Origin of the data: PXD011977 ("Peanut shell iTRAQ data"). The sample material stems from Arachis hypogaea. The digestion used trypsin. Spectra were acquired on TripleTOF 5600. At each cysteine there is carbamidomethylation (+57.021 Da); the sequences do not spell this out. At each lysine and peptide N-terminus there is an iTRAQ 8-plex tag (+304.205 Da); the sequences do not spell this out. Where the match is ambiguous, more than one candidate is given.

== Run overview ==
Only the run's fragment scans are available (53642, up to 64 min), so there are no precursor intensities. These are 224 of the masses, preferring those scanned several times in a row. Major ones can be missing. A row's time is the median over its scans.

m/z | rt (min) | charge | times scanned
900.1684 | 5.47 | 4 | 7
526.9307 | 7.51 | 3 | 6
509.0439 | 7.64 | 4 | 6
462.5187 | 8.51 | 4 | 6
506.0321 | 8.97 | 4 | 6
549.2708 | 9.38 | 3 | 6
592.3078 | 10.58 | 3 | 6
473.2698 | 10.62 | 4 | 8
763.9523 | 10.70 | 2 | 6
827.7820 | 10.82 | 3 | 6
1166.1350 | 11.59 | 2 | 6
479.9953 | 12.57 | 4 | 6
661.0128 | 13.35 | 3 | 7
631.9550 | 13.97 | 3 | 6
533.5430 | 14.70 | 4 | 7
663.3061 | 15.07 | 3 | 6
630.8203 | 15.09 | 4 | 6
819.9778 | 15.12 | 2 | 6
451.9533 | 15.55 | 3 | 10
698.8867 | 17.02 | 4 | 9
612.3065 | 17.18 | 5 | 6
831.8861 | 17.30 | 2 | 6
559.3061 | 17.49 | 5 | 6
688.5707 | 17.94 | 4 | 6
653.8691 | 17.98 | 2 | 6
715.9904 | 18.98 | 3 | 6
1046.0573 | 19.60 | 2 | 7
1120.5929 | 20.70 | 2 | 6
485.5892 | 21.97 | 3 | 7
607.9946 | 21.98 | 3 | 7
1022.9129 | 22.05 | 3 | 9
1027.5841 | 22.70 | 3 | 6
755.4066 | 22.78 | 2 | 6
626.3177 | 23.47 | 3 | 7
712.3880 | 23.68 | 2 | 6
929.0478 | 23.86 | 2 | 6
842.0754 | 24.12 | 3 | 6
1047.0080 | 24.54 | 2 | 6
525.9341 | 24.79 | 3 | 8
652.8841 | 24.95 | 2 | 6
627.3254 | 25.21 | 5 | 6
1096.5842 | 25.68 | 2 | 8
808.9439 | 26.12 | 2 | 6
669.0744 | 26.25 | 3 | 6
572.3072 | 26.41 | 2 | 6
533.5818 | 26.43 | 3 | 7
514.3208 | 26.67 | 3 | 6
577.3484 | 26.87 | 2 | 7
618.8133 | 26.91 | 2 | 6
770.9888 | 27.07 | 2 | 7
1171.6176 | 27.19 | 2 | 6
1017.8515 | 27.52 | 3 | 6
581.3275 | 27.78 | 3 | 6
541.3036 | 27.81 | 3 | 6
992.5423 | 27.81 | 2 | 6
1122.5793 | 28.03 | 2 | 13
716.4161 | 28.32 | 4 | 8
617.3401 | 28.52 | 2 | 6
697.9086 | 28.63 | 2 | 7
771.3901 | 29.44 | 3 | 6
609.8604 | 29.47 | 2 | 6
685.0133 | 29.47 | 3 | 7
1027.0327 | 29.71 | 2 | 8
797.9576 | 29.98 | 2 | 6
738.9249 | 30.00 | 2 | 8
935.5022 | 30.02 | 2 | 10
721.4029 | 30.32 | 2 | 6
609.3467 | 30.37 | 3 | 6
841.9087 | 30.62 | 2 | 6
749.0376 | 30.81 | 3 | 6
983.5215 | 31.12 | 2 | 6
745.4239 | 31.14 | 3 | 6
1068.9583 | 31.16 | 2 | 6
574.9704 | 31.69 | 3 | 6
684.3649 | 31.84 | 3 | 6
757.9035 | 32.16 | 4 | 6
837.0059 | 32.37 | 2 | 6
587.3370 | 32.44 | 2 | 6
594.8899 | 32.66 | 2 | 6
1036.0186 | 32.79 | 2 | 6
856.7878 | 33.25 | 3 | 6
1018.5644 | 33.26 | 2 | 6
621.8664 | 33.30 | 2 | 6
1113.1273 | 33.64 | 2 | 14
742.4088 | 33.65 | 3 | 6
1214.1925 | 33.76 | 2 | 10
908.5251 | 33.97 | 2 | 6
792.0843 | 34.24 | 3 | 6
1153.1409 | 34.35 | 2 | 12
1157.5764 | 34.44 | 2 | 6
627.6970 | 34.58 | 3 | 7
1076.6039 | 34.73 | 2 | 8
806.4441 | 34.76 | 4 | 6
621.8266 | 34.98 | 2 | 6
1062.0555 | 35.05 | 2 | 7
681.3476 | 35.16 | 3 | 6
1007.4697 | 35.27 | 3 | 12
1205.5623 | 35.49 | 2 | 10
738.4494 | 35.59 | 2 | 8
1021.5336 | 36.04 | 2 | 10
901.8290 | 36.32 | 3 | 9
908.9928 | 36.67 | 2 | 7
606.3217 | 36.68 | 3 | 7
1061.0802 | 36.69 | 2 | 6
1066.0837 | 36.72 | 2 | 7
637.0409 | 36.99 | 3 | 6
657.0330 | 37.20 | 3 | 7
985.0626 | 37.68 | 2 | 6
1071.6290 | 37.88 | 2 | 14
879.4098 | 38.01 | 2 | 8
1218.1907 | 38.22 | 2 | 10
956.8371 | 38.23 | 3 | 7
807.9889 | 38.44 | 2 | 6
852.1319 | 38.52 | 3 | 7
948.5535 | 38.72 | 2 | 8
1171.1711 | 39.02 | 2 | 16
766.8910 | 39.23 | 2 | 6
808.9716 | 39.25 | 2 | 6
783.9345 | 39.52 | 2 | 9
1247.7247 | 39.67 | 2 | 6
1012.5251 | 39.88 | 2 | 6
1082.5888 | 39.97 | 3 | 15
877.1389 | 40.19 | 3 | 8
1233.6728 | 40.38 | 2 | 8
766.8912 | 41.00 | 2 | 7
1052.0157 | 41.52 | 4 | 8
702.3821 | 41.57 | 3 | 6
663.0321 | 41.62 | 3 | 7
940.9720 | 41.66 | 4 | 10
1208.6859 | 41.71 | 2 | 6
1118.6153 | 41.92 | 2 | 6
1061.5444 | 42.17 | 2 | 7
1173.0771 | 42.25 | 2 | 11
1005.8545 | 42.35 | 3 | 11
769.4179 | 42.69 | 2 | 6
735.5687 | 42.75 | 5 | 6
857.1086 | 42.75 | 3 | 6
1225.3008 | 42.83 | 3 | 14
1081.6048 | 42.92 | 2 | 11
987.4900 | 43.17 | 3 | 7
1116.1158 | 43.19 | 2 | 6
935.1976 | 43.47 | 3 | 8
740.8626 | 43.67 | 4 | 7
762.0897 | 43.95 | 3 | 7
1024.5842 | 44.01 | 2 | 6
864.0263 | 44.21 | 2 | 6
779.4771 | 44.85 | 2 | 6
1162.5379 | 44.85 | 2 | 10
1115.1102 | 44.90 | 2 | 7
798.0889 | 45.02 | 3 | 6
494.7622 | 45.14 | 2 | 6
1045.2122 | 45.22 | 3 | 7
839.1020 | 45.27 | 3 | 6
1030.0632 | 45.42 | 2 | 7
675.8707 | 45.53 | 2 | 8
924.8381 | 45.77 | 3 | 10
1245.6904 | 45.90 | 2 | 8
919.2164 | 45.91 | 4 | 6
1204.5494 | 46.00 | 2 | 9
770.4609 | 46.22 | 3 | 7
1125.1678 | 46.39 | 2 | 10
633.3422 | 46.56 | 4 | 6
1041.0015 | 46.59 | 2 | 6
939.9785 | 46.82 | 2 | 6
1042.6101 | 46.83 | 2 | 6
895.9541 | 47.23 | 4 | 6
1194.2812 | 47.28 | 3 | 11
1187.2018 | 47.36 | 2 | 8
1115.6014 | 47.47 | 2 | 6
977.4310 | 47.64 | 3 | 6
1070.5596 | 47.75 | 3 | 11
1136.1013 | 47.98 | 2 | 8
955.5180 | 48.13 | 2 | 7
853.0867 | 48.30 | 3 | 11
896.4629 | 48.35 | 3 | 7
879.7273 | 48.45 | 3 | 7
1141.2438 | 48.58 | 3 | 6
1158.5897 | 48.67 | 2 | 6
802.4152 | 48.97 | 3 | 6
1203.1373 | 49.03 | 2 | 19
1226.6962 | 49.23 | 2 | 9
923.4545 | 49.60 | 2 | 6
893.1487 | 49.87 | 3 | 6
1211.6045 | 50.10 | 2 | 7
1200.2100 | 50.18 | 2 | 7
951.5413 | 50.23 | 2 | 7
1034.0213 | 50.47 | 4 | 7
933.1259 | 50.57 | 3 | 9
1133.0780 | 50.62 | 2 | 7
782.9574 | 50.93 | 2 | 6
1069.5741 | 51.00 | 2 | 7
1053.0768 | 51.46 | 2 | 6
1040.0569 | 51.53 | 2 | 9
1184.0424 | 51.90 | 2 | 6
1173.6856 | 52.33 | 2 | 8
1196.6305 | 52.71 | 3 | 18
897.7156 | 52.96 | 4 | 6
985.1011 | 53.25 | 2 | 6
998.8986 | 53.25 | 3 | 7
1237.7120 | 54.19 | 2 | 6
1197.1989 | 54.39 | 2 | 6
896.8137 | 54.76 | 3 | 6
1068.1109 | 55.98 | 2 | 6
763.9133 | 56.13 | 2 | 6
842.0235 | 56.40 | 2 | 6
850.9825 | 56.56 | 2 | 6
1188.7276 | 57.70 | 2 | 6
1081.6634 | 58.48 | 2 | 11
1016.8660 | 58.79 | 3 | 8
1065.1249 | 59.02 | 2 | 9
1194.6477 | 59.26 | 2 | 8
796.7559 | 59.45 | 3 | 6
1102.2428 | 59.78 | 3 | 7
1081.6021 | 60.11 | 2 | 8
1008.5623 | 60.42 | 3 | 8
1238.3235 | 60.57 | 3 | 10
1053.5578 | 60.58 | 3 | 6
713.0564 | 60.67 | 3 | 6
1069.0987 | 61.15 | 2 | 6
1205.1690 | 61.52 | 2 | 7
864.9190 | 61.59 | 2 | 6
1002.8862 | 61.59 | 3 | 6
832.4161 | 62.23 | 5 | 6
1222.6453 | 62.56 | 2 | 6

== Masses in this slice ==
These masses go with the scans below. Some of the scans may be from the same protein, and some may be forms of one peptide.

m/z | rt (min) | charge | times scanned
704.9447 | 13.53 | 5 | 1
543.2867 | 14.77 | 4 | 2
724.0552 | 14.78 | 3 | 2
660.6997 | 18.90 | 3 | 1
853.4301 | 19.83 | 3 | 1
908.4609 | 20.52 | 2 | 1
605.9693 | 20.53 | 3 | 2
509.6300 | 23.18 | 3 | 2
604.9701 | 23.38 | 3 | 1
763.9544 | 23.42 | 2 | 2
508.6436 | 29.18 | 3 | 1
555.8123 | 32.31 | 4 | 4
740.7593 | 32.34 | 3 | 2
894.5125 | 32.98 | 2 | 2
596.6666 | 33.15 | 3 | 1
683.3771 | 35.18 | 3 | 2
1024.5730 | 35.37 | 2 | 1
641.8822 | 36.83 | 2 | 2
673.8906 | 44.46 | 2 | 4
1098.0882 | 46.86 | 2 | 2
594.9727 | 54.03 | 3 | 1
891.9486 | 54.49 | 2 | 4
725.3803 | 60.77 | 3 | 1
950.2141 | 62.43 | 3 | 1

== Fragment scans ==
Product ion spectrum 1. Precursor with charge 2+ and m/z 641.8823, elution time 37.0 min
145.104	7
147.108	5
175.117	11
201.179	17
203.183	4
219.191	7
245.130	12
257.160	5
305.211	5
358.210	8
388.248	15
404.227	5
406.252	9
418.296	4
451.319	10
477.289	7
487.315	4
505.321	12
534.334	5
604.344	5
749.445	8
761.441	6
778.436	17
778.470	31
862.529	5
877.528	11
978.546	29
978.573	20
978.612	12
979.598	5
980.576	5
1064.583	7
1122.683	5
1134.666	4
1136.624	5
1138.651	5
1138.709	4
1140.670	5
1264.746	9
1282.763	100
Proposed peptide: TVPFLFVR
Estimated probability: 0.99
Source protein: Sm domain-containing protein (Ahy_A05g021849, A0A444YX81)
Peak identities: 175.117 = y1, 257.160 = y2-NH3, 305.211 = whole tag, 358.210 = internal PFL, 404.227 = y3-NH3, 406.252 = b1, 487.315 = b2-H2O, 505.321 = b2, 534.334 = y4, 604.344 = internal PFLFV, 749.445 = b4, 761.441 = y6-NH3, 778.470 = y6, 862.529 = b5, 877.528 = y7

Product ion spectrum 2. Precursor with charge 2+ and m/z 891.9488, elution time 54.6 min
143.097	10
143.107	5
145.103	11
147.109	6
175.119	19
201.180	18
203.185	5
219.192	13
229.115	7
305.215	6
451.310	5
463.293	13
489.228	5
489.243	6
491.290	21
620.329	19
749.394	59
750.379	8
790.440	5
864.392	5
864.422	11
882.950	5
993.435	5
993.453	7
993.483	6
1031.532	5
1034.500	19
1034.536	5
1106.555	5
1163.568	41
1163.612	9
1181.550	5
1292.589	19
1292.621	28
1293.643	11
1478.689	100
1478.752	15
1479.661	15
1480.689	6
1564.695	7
Proposed peptide: WEGIEDFLNAER
Estimated probability: 0.99
Source protein: Carboxypeptidase (Ahy_B04g070117, A0A444ZEZ9)
Peak identities: 175.119 = y1, 305.215 = whole tag, 463.293 = a1, 489.243 = y4, 491.290 = b1, 620.329 = b2, 749.394 = y6, 790.440 = b4, 864.422 = y7, 882.950 = precursor-H2O++, 993.453 = y8, 1034.500 = b6, 1106.555 = y9, 1163.568 = y10, 1292.621 = y11

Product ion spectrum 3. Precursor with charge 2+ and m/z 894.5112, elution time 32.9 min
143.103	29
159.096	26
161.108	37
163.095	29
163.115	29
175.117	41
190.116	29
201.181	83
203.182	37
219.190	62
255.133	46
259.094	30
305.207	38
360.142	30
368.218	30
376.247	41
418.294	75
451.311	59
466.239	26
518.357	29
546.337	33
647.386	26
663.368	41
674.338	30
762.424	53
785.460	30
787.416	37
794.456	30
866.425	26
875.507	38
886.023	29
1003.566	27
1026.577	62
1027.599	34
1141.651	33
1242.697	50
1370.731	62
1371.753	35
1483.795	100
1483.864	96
Proposed peptide: IQTDIQQAQALVR
Estimated probability: 0.99
Source protein: C2H2-type domain-containing protein (Ahy_B08g090203, A0A444XZR6)
Peak identities: 175.117 = y1, 418.294 = b1, 518.357 = a2, 762.424 = b4, 785.460 = y7, 875.507 = b5, 1003.566 = b6, 1370.731 = y12

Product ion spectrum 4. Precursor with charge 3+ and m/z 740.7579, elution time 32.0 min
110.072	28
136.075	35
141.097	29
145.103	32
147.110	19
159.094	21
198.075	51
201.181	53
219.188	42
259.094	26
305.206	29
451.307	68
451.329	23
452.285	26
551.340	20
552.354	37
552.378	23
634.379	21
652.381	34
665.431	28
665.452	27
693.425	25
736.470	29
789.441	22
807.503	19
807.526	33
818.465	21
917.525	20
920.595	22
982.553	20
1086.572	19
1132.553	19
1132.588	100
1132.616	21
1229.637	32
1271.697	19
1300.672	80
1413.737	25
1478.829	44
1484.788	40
Proposed peptide: FVTHIDDPAIAALTK
Estimated probability: 0.99
Source protein: Methyltransferase type 11 domain-containing protein (Ahy_A05g023365, A0A445D3B2)
Peak identities: 110.072 = imm H, 451.307 = y1, 452.285 = b1, 551.340 = b2, 552.354 = y2, 634.379 = b3-H2O, 652.381 = b3, 665.452 = y3, 736.470 = y4, 789.441 = b4, 807.526 = y5, 920.595 = y6, 1132.588 = b7, 1229.637 = b8, 1300.672 = b9, 1413.737 = b10, 1484.788 = b11

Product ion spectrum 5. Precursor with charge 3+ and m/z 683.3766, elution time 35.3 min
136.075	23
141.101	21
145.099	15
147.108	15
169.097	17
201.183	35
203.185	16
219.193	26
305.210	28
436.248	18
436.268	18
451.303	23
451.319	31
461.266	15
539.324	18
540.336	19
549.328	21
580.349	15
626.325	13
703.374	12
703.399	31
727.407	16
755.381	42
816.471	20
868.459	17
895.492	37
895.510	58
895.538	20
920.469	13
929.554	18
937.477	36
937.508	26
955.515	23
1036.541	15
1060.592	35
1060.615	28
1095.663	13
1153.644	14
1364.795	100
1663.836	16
Proposed peptide: SSFEISVVPAFEK
Estimated probability: 0.99
Source protein: Enhancer of mRNA-decapping protein 4 WD40 repeat region domain-containing protein (Ahy_B01g051986, A0A445ANH3)
Peak identities: 305.210 = whole tag, 451.319 = y1, 461.266 = b2-H2O, 580.349 = y2, 703.399 = y10-NH3++, 755.381 = b4, 868.459 = b5, 895.510 = y5, 937.508 = b6-H2O, 955.515 = b6, 1036.541 = b7-H2O, 1153.644 = b8

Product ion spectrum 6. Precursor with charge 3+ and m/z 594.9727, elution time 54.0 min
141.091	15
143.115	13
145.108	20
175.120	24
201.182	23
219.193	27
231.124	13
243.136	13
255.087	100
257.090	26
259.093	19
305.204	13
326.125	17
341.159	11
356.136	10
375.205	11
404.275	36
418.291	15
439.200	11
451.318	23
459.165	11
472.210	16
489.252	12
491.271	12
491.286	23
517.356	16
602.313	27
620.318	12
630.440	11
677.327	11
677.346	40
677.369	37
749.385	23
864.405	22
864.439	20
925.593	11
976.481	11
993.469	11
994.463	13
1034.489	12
The same neutral mass as scan 2, in a different charge state. Recurring here: that scan's b1, b2, b6, y1, y6, y7 and y8.
Proposed peptide: WEGIEDFLNAER
Estimated probability: 0.99
Source protein: Carboxypeptidase (Ahy_B04g070117, A0A444ZEZ9)
Peak identities: 175.120 = y1, 375.205 = y3, 472.210 = y4-NH3, 491.286 = b1, 602.313 = b2-H2O, 620.318 = b2, 677.346 = b3, 749.385 = y6, 864.405 = y7, 993.469 = y8, 1034.489 = b6

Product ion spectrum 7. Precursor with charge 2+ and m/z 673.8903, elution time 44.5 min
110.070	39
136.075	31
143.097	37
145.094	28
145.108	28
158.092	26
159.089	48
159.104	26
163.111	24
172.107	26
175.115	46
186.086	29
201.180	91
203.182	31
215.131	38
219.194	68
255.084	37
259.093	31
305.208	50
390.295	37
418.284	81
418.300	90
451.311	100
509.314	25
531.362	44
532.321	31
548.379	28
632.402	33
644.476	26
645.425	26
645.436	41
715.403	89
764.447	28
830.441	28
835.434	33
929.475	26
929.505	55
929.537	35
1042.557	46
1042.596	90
Proposed peptide: IVDAIENLR
Estimated probability: 0.90
Source protein: ATP-dependent 6-phosphofructokinase (PFK, A0A445AYA2)
Peak identities: 158.092 = y1-NH3, 390.295 = a1, 418.300 = b1, 632.402 = b3, 715.403 = y6, 830.441 = y7, 929.505 = y8, 1042.557 = b7-NH3

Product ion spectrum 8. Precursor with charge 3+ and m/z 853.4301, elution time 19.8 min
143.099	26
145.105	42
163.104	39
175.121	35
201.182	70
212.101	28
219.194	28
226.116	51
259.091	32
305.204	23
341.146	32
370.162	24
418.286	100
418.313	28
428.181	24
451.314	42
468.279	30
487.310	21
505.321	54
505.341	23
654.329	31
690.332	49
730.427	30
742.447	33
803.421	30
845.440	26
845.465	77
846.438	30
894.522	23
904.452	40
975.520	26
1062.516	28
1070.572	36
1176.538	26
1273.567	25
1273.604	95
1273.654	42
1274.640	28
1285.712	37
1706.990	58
Proposed peptide: LSPQDPQSQPNSATLGSAWNR
Estimated probability: 0.99
Source protein: Activator of Hsp90 ATPase AHSA1-like N-terminal domain-containing protein (Ahy_B05g074542, A0A444YZ69)
Peak identities: 175.121 = y1, 341.146 = internal PQD, 418.286 = b1, 487.310 = b2-H2O, 505.321 = b2, 690.332 = y6, 730.427 = b4, 803.421 = y7, 845.465 = b5, 904.452 = y8, 975.520 = y9, 1062.516 = y10, 1070.572 = b7, 1273.604 = y12

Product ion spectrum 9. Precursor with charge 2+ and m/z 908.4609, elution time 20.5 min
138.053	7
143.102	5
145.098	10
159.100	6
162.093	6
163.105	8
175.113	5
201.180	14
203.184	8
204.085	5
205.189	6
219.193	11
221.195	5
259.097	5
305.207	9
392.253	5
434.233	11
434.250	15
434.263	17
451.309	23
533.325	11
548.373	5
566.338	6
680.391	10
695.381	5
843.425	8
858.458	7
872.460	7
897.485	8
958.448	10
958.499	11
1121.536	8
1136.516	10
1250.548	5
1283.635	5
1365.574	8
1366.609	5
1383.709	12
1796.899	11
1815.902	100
Proposed peptide: EVFYDYEDK
Estimated probability: 0.99
Source protein: Serine hydroxymethyltransferase (Ahy_B07g086518, A0A444Y9V9)
Peak identities: 434.250 = b1, 451.309 = y1, 533.325 = b2, 566.338 = y2, 680.391 = b3, 695.381 = y3, 858.458 = y4, 958.499 = b5, 1121.536 = b6, 1136.516 = y6

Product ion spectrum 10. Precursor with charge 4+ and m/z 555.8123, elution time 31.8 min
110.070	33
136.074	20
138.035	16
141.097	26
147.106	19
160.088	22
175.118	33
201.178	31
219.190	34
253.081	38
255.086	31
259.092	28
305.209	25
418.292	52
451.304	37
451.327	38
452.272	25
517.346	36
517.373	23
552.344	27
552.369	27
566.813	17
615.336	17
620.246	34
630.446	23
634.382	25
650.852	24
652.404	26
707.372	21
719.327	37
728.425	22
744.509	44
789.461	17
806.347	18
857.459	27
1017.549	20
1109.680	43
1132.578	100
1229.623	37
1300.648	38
Proposed peptide: FVTHIDDPAIAALTK
Estimated probability: 0.99
Source protein: Methyltransferase type 11 domain-containing protein (Ahy_A05g023365, A0A445D3B2)
Peak identities: 110.070 = imm H, 451.327 = y1, 552.369 = y2, 566.813 = b7++, 615.336 = b8++, 634.382 = b3-H2O, 650.852 = b9++, 652.404 = b3, 789.461 = b4, 1017.549 = b6, 1132.578 = b7, 1229.623 = b8

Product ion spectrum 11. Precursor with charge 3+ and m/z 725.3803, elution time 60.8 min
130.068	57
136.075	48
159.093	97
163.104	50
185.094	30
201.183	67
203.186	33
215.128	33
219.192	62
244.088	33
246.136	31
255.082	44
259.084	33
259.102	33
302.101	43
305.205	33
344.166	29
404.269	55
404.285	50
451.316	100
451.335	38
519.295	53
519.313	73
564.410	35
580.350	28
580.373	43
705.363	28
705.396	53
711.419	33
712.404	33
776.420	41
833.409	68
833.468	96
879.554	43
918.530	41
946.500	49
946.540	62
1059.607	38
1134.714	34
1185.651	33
Proposed peptide: VDWAGLIWSMMEK
Estimated probability: 0.99
Source protein: Uncharacterized protein (Ahy_B03g066699, A0A445A4Y2)
Peak identities: 159.093 = imm W, 404.285 = b1, 451.316 = y1, 519.313 = b2, 580.350 = y2, 705.396 = b3, 776.420 = b4, 946.540 = b6, 1059.607 = b7

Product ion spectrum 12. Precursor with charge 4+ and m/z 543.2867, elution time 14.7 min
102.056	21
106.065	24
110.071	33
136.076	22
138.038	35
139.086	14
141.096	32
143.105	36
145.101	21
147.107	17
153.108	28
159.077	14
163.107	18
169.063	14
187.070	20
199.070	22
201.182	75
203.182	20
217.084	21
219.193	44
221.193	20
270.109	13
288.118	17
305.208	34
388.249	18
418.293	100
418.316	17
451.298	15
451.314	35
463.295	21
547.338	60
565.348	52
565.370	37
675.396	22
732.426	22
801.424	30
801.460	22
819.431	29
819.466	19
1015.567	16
Proposed peptide: LEQGSLTGESEAVNK
Estimated probability: 0.99
Source protein: P-type Ca(2+) transporter (Ahy_A06g026061, A0A445CJB1)
Peak identities: 102.056 = imm E, 270.109 = internal TGE-H2O, 288.118 = internal TGE, 418.293 = b1, 451.314 = y1, 547.338 = b2, 565.370 = y2, 675.396 = b3, 732.426 = b4, 819.466 = b5, 1015.567 = b7-H2O

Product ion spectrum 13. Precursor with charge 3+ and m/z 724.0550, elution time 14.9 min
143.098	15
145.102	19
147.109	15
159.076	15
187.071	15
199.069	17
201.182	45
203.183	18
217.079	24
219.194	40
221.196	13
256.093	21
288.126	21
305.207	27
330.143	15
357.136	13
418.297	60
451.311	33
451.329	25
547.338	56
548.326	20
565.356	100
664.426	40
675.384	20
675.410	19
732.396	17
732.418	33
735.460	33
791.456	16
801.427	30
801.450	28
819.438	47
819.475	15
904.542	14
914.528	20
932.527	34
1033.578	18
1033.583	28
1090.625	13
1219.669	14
Same neutral mass as scan 12, at another charge and at about the same time. Recurring here: that scan's b1, b2, b3, b4, y1 and y2.
Proposed peptide: LEQGSLTGESEAVNK
Estimated probability: 0.99
Source protein: P-type Ca(2+) transporter (Ahy_A06g026061, A0A445CJB1)
Peak identities: 159.076 = internal TG, 187.071 = internal GE, 418.297 = b1, 451.311 = y1, 547.338 = b2, 548.326 = y2-NH3, 565.356 = y2, 664.426 = y3, 675.410 = b3, 732.418 = b4, 735.460 = y4, 791.456 = a5, 801.450 = b5-H2O, 819.438 = b5, 904.542 = a6, 914.528 = b6-H2O, 932.527 = b6, 1033.583 = b7, 1090.625 = b8, 1219.669 = b9

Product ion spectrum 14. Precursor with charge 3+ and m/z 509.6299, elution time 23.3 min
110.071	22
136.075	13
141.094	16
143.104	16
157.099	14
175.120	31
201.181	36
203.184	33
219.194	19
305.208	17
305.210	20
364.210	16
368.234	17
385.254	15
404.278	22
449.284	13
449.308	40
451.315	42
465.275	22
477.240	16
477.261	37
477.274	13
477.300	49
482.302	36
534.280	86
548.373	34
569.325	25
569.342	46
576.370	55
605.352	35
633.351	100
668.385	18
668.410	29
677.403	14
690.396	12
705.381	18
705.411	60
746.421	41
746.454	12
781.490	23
Proposed peptide: GDGVILVSPPLR
Estimated probability: 0.99
Source protein: Sm domain-containing protein (Ahy_A05g021849, A0A444YX81)
Peak identities: 175.120 = y1, 305.210 = whole tag, 368.234 = y3-NH3, 385.254 = y3, 465.275 = y4-NH3, 477.261 = b2, 482.302 = y4, 534.280 = b3, 569.342 = y5, 605.352 = a4, 633.351 = b4, 668.410 = y6, 746.421 = b5, 781.490 = y7

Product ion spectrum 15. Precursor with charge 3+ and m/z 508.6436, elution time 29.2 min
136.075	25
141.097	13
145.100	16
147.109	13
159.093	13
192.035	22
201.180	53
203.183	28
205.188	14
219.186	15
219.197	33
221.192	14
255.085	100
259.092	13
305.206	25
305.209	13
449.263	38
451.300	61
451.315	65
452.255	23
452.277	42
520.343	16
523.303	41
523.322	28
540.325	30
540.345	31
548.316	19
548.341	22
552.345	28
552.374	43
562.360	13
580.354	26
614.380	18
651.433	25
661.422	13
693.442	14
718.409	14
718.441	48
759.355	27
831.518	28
Proposed peptide: SGVLGLIEK
Estimated probability: 0.99
Source protein: Uncharacterized protein ycf23 (Ahy_B03g062081, A0A444ZT98)
Peak identities: 305.209 = whole tag, 449.263 = b2, 451.315 = y1, 520.343 = a3, 548.341 = b3, 562.360 = y2-H2O, 580.354 = y2, 661.422 = b4, 693.442 = y3, 718.441 = b5, 831.518 = b6

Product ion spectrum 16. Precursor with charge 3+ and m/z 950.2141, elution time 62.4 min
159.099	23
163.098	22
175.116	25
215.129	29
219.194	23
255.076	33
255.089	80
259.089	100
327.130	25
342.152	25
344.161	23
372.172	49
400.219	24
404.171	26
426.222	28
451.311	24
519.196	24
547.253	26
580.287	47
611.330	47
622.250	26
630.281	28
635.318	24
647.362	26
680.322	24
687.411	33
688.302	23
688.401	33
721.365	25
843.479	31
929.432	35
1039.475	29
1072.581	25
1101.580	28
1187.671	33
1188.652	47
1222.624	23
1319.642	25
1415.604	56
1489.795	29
Proposed peptide: no reliable match

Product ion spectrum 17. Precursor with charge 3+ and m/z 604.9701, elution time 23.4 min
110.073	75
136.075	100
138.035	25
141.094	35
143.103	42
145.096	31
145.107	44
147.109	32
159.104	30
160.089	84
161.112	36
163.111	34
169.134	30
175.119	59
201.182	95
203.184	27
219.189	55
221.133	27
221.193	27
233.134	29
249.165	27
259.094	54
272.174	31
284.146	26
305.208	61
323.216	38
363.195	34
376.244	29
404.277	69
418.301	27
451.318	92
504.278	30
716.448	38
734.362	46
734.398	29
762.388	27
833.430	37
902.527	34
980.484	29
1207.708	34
Proposed peptide: VGN(deam)GEAFVTEDTLR
Estimated probability: 0.95
Source protein: Enhancer of mRNA-decapping protein 4 WD40 repeat region domain-containing protein (Ahy_B01g051986, A0A445ANH3)
Peak identities: 175.119 = y1, 305.208 = whole tag, 404.277 = b1, 504.278 = y4, 734.362 = y6, 762.388 = b5, 833.430 = b6, 980.484 = b7

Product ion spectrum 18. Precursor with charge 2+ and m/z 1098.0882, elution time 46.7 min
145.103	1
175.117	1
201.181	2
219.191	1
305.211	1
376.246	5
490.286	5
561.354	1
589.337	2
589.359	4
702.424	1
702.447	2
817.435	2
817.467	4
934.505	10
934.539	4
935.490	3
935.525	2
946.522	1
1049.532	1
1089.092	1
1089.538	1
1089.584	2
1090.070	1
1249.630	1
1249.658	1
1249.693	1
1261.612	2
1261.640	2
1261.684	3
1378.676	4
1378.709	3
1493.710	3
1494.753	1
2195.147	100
Proposed peptide: ANVLDESLN(deam)GLSFQINR
Estimated probability: 0.90
Source protein: Cyclic phosphodiesterase (Ahy_B03g061660, A0A444ZRF3)
Peak identities: 175.117 = y1, 305.211 = whole tag, 376.246 = b1, 490.286 = b2, 561.354 = a3, 589.359 = b3, 702.447 = b4, 817.467 = b5, 934.505 = y8, 946.522 = b6, 1049.532 = y9, 1089.092 = precursor-H2O++, 1089.584 = precursor-NH3++, 1249.658 = y11, 1261.640 = b9, 1378.709 = y12, 1493.710 = y13, 2195.147 = precursor

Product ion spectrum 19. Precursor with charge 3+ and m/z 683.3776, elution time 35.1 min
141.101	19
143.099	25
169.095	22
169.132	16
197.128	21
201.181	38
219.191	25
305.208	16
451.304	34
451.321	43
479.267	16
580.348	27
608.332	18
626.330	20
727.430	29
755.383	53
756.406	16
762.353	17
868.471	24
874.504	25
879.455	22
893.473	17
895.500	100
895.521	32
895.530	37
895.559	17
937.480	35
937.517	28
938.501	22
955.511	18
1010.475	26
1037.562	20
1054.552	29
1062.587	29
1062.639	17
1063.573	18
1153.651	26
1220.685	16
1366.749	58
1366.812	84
Same precursor as scan 5 and at about the same time. The peaks in common include scan 5's b4, b5, b6, b8, y1 and y5.
Proposed peptide: SSFEISVVPAFEK
Estimated probability: 0.99
Source protein: Enhancer of mRNA-decapping protein 4 WD40 repeat region domain-containing protein (Ahy_B01g051986, A0A445ANH3)
Peak identities: 451.321 = y1, 479.267 = b2, 608.332 = b3-H2O, 727.430 = y3, 755.383 = b4, 868.471 = b5, 895.521 = y5, 937.480 = b6-H2O, 955.511 = b6, 1054.552 = b7, 1153.651 = b8

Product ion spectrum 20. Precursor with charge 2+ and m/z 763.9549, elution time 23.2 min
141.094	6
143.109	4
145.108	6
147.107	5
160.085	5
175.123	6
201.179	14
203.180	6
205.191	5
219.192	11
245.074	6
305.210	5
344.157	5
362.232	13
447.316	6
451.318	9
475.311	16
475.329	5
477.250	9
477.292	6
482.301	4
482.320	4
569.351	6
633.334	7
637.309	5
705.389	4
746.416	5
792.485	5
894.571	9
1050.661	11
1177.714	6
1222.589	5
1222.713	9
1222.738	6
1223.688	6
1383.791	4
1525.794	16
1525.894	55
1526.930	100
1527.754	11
Proposed peptide: GDGVILVSPPLR
Estimated probability: 0.90
Source protein: Sm domain-containing protein (Ahy_A05g021849, A0A444YX81)
Peak identities: 305.210 = whole tag, 362.232 = b1, 482.301 = y4, 894.571 = y8, 1050.661 = y10

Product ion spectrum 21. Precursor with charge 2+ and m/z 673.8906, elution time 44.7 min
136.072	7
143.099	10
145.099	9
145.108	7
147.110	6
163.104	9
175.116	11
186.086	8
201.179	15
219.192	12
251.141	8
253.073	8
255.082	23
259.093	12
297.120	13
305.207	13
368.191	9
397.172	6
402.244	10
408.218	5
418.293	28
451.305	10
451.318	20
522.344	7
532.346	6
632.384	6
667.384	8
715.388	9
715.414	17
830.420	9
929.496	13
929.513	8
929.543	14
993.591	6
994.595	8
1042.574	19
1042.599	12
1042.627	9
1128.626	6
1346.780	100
Same precursor as scan 7 and at about the same time. The peaks in common include that scan's b1, y6 and y8.
Proposed peptide: IVDAIENLR
Estimated probability: 0.99
Source protein: ATP-dependent 6-phosphofructokinase (PFK, A0A445AYA2)
Peak identities: 175.116 = y1, 402.244 = y3, 418.293 = b1, 632.384 = b3, 715.414 = y6, 830.420 = y7, 929.513 = y8, 1042.574 = b7-NH3, 1346.780 = precursor

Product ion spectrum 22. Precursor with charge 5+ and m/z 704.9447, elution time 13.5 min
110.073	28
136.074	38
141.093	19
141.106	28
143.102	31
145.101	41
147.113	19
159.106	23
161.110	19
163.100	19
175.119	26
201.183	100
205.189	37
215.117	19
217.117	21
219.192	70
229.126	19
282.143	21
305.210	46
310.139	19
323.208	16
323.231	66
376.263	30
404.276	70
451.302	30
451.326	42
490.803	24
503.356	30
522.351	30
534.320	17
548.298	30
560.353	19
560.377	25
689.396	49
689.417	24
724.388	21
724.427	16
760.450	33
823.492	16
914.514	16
Proposed peptide: VVGEAPPDQSDEYNHQGSQQNLVSDAK
Estimated probability: 0.90
Source protein: Enhancer of mRNA-decapping protein 4 WD40 repeat region domain-containing protein (Ahy_B01g051986, A0A445ANH3)
Peak identities: 110.073 = imm H, 136.074 = imm Y, 404.276 = b1, 451.326 = y1, 503.356 = b2, 522.351 = y2, 560.377 = b3, 689.417 = b4, 724.427 = y4, 760.450 = b5, 823.492 = y5

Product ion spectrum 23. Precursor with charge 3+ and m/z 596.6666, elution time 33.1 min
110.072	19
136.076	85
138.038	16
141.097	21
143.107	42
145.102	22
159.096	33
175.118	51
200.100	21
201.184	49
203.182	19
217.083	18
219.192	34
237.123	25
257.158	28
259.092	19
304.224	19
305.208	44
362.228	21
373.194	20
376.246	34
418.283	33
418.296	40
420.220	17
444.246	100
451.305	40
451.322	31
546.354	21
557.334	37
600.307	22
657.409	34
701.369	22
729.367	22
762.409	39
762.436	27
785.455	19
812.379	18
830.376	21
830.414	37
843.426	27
The same neutral mass as scan 3, at another charge and at about the same time. Recurring here: that scan's b1, b4, y1 and y7.
Proposed peptide: IQTDIQQAQALVR
Estimated probability: 0.99
Source protein: C2H2-type domain-containing protein (Ahy_B08g090203, A0A444XZR6)
Peak identities: 175.118 = y1, 257.158 = y2-NH3, 418.296 = b1, 546.354 = b2, 657.409 = y6, 762.436 = b4, 785.455 = y7

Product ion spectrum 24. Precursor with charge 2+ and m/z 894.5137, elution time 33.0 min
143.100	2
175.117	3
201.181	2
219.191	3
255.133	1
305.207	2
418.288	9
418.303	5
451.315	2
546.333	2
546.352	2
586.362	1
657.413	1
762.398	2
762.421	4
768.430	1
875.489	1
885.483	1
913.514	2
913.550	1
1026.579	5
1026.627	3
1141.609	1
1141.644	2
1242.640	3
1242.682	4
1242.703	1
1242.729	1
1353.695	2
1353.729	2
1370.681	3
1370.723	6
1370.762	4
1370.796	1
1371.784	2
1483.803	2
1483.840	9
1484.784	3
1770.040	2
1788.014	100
The same precursor as scan 3 and at about the same time. Recurring here: that scan's b1, b4, y1 and y12.
Proposed peptide: IQTDIQQAQALVR
Estimated probability: 0.99
Source protein: C2H2-type domain-containing protein (Ahy_B08g090203, A0A444XZR6)
Peak identities: 175.117 = y1, 418.303 = b1, 546.352 = b2, 586.362 = y5, 657.413 = y6, 762.421 = b4, 768.430 = y7-NH3, 913.514 = y8, 1026.579 = y9, 1141.644 = y10, 1242.682 = y11, 1353.729 = y12-NH3, 1370.723 = y12, 1788.014 = precursor

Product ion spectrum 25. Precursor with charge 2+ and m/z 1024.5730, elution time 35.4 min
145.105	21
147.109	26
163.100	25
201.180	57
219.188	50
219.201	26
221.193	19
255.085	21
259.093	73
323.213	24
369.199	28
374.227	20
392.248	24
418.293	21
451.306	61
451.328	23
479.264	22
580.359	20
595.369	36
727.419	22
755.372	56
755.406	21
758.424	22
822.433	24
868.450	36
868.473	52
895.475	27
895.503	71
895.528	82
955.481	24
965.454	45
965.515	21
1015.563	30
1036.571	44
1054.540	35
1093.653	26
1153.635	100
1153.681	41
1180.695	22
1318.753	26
The same neutral mass as scan 19, at another charge and at about the same time. Recurring here: scan 19's b5, b8, y3 and y5.
Proposed peptide: SSFEISVVPAFEK
Estimated probability: 0.99
Source protein: Enhancer of mRNA-decapping protein 4 WD40 repeat region domain-containing protein (Ahy_B01g051986, A0A445ANH3)
Peak identities: 392.248 = b1, 580.359 = y2, 727.419 = y3, 868.473 = b5, 895.528 = y5, 1015.563 = precursor-H2O++, 1036.571 = b7-H2O, 1093.653 = y7, 1153.635 = b8, 1180.695 = y8

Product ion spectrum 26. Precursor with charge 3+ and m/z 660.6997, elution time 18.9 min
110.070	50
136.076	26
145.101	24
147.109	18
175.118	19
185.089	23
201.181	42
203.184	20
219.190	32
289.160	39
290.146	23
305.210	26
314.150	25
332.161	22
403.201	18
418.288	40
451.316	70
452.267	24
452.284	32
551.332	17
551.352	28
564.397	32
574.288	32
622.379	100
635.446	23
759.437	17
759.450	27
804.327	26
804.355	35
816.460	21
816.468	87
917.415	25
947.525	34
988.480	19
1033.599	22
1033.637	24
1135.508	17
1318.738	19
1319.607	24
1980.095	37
Proposed peptide: FVAHGMPTEAALK
Estimated probability: 0.99
Source protein: P-type Ca(2+) transporter (Ahy_A06g026061, A0A445CJB1)
Peak identities: 110.070 = imm H, 451.316 = y1, 452.284 = b1, 551.352 = b2, 564.397 = y2, 622.379 = b3, 635.446 = y3, 759.450 = b4, 816.468 = b5, 947.525 = b6, 1033.637 = y7

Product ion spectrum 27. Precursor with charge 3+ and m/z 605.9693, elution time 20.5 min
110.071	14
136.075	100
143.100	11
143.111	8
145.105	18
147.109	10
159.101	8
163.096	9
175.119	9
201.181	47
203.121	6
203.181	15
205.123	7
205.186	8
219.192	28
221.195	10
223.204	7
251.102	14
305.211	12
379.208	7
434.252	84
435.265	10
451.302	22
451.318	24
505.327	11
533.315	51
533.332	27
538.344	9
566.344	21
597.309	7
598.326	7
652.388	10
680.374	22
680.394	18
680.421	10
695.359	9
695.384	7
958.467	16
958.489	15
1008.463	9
Same neutral mass as scan 9, at another charge and at about the same time. Shared peaks include that scan's b1, b2, b3, b5, y1, y2 and y3.
Proposed peptide: EVFYDYEDK
Estimated probability: 0.99
Source protein: Serine hydroxymethyltransferase (Ahy_B07g086518, A0A444Y9V9)
Peak identities: 136.075 = imm Y, 305.211 = whole tag, 434.252 = b1, 451.318 = y1, 505.327 = a2, 533.315 = b2, 566.344 = y2, 652.388 = a3, 680.394 = b3, 695.384 = y3, 958.489 = b5

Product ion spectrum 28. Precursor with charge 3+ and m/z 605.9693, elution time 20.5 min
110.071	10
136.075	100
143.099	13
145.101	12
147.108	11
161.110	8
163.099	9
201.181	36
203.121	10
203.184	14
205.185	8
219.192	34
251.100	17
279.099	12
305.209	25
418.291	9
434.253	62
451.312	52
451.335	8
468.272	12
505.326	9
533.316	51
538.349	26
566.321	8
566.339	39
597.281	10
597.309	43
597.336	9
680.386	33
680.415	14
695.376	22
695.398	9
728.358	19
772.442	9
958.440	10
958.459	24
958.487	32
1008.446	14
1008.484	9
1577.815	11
Same precursor as scan 27 and at about the same time. Shared peaks include that scan's b1, b2, b3, b5, y1, y2 and y3.
Proposed peptide: EVFYDYEDK
Estimated probability: 0.99
Source protein: Serine hydroxymethyltransferase (Ahy_B07g086518, A0A444Y9V9)
Peak identities: 136.075 = imm Y, 305.209 = whole tag, 434.253 = b1, 451.312 = y1, 505.326 = a2, 533.316 = b2, 566.339 = y2, 680.386 = b3, 695.398 = y3, 958.487 = b5

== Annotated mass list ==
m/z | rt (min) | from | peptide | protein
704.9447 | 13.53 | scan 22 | VVGEAPPDQSDEYNHQGSQQNLVSDAK | Enhancer of mRNA-decapping protein 4 WD40 repeat region domain-containing protein (A0A445ANH3)
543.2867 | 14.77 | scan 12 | LEQGSLTGESEAVNK | P-type Ca(2+) transporter (A0A445CJB1)
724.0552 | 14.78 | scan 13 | LEQGSLTGESEAVNK | P-type Ca(2+) transporter (A0A445CJB1)
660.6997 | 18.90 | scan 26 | FVAHGMPTEAALK | P-type Ca(2+) transporter (A0A445CJB1)
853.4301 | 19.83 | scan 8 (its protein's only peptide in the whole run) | LSPQDPQSQPNSATLGSAWNR | Activator of Hsp90 ATPase AHSA1-like N-terminal domain-containing protein (A0A444YZ69) (rests on one peptide)
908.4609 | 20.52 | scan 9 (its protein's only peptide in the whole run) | EVFYDYEDK | Serine hydroxymethyltransferase (A0A444Y9V9) (rests on one peptide)
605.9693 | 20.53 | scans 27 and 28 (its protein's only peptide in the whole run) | EVFYDYEDK | Serine hydroxymethyltransferase (A0A444Y9V9) (rests on one peptide)
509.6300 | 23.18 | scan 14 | GDGVILVSPPLR | Sm domain-containing protein (A0A444YX81)
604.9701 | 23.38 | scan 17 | VGN(deam)GEAFVTEDTLR | Enhancer of mRNA-decapping protein 4 WD40 repeat region domain-containing protein (A0A445ANH3)
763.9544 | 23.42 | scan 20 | GDGVILVSPPLR | Sm domain-containing protein (A0A444YX81)
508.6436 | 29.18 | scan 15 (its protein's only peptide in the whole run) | SGVLGLIEK | Uncharacterized protein ycf23 (A0A444ZT98) (rests on one peptide)
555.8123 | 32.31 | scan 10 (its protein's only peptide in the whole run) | FVTHIDDPAIAALTK | Methyltransferase type 11 domain-containing protein (A0A445D3B2) (rests on one peptide)
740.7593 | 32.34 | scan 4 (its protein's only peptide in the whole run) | FVTHIDDPAIAALTK | Methyltransferase type 11 domain-containing protein (A0A445D3B2) (rests on one peptide)
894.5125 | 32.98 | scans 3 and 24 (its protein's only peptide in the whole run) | IQTDIQQAQALVR | C2H2-type domain-containing protein (A0A444XZR6) (rests on one peptide)
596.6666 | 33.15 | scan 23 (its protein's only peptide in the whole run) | IQTDIQQAQALVR | C2H2-type domain-containing protein (A0A444XZR6) (rests on one peptide)
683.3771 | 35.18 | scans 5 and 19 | SSFEISVVPAFEK | Enhancer of mRNA-decapping protein 4 WD40 repeat region domain-containing protein (A0A445ANH3)
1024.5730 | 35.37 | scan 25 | SSFEISVVPAFEK | Enhancer of mRNA-decapping protein 4 WD40 repeat region domain-containing protein (A0A445ANH3)
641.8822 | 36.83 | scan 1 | TVPFLFVR | Sm domain-containing protein (A0A444YX81)
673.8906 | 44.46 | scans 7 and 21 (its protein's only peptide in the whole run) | IVDAIENLR | PFK (rests on one peptide)
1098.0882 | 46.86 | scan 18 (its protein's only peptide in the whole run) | ANVLDESLN(deam)GLSFQINR | Cyclic phosphodiesterase (A0A444ZRF3) (rests on one peptide)
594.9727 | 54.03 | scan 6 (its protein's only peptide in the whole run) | WEGIEDFLNAER | Carboxypeptidase (A0A444ZEZ9) (rests on one peptide)
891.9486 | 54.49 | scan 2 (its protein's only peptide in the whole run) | WEGIEDFLNAER | Carboxypeptidase (A0A444ZEZ9) (rests on one peptide)
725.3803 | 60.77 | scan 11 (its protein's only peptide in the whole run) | VDWAGLIWSMMEK | Uncharacterized protein (A0A445A4Y2) (rests on one peptide)
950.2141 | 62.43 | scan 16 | not assigned | -

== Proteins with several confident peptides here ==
- Scans 1, 14 and 20: 2 peptides of Sm domain-containing protein (Ahy_A05g021849, A0A444YX81). These scans cover residues 77-96 of its 98 residues.
- Scans 5, 17, 19, 22 and 25: 3 peptides of Enhancer of mRNA-decapping protein 4 WD40 repeat region domain-containing protein (Ahy_B01g051986, A0A445ANH3). These scans cover residues 349-362, 796-822 and 1126-1138 of its 2560 residues.
- Scans 12, 13 and 26: 2 peptides of P-type Ca(2+) transporter (Ahy_A06g026061, A0A445CJB1). These scans cover residues 200-214 and 460-472 of its 1062 residues.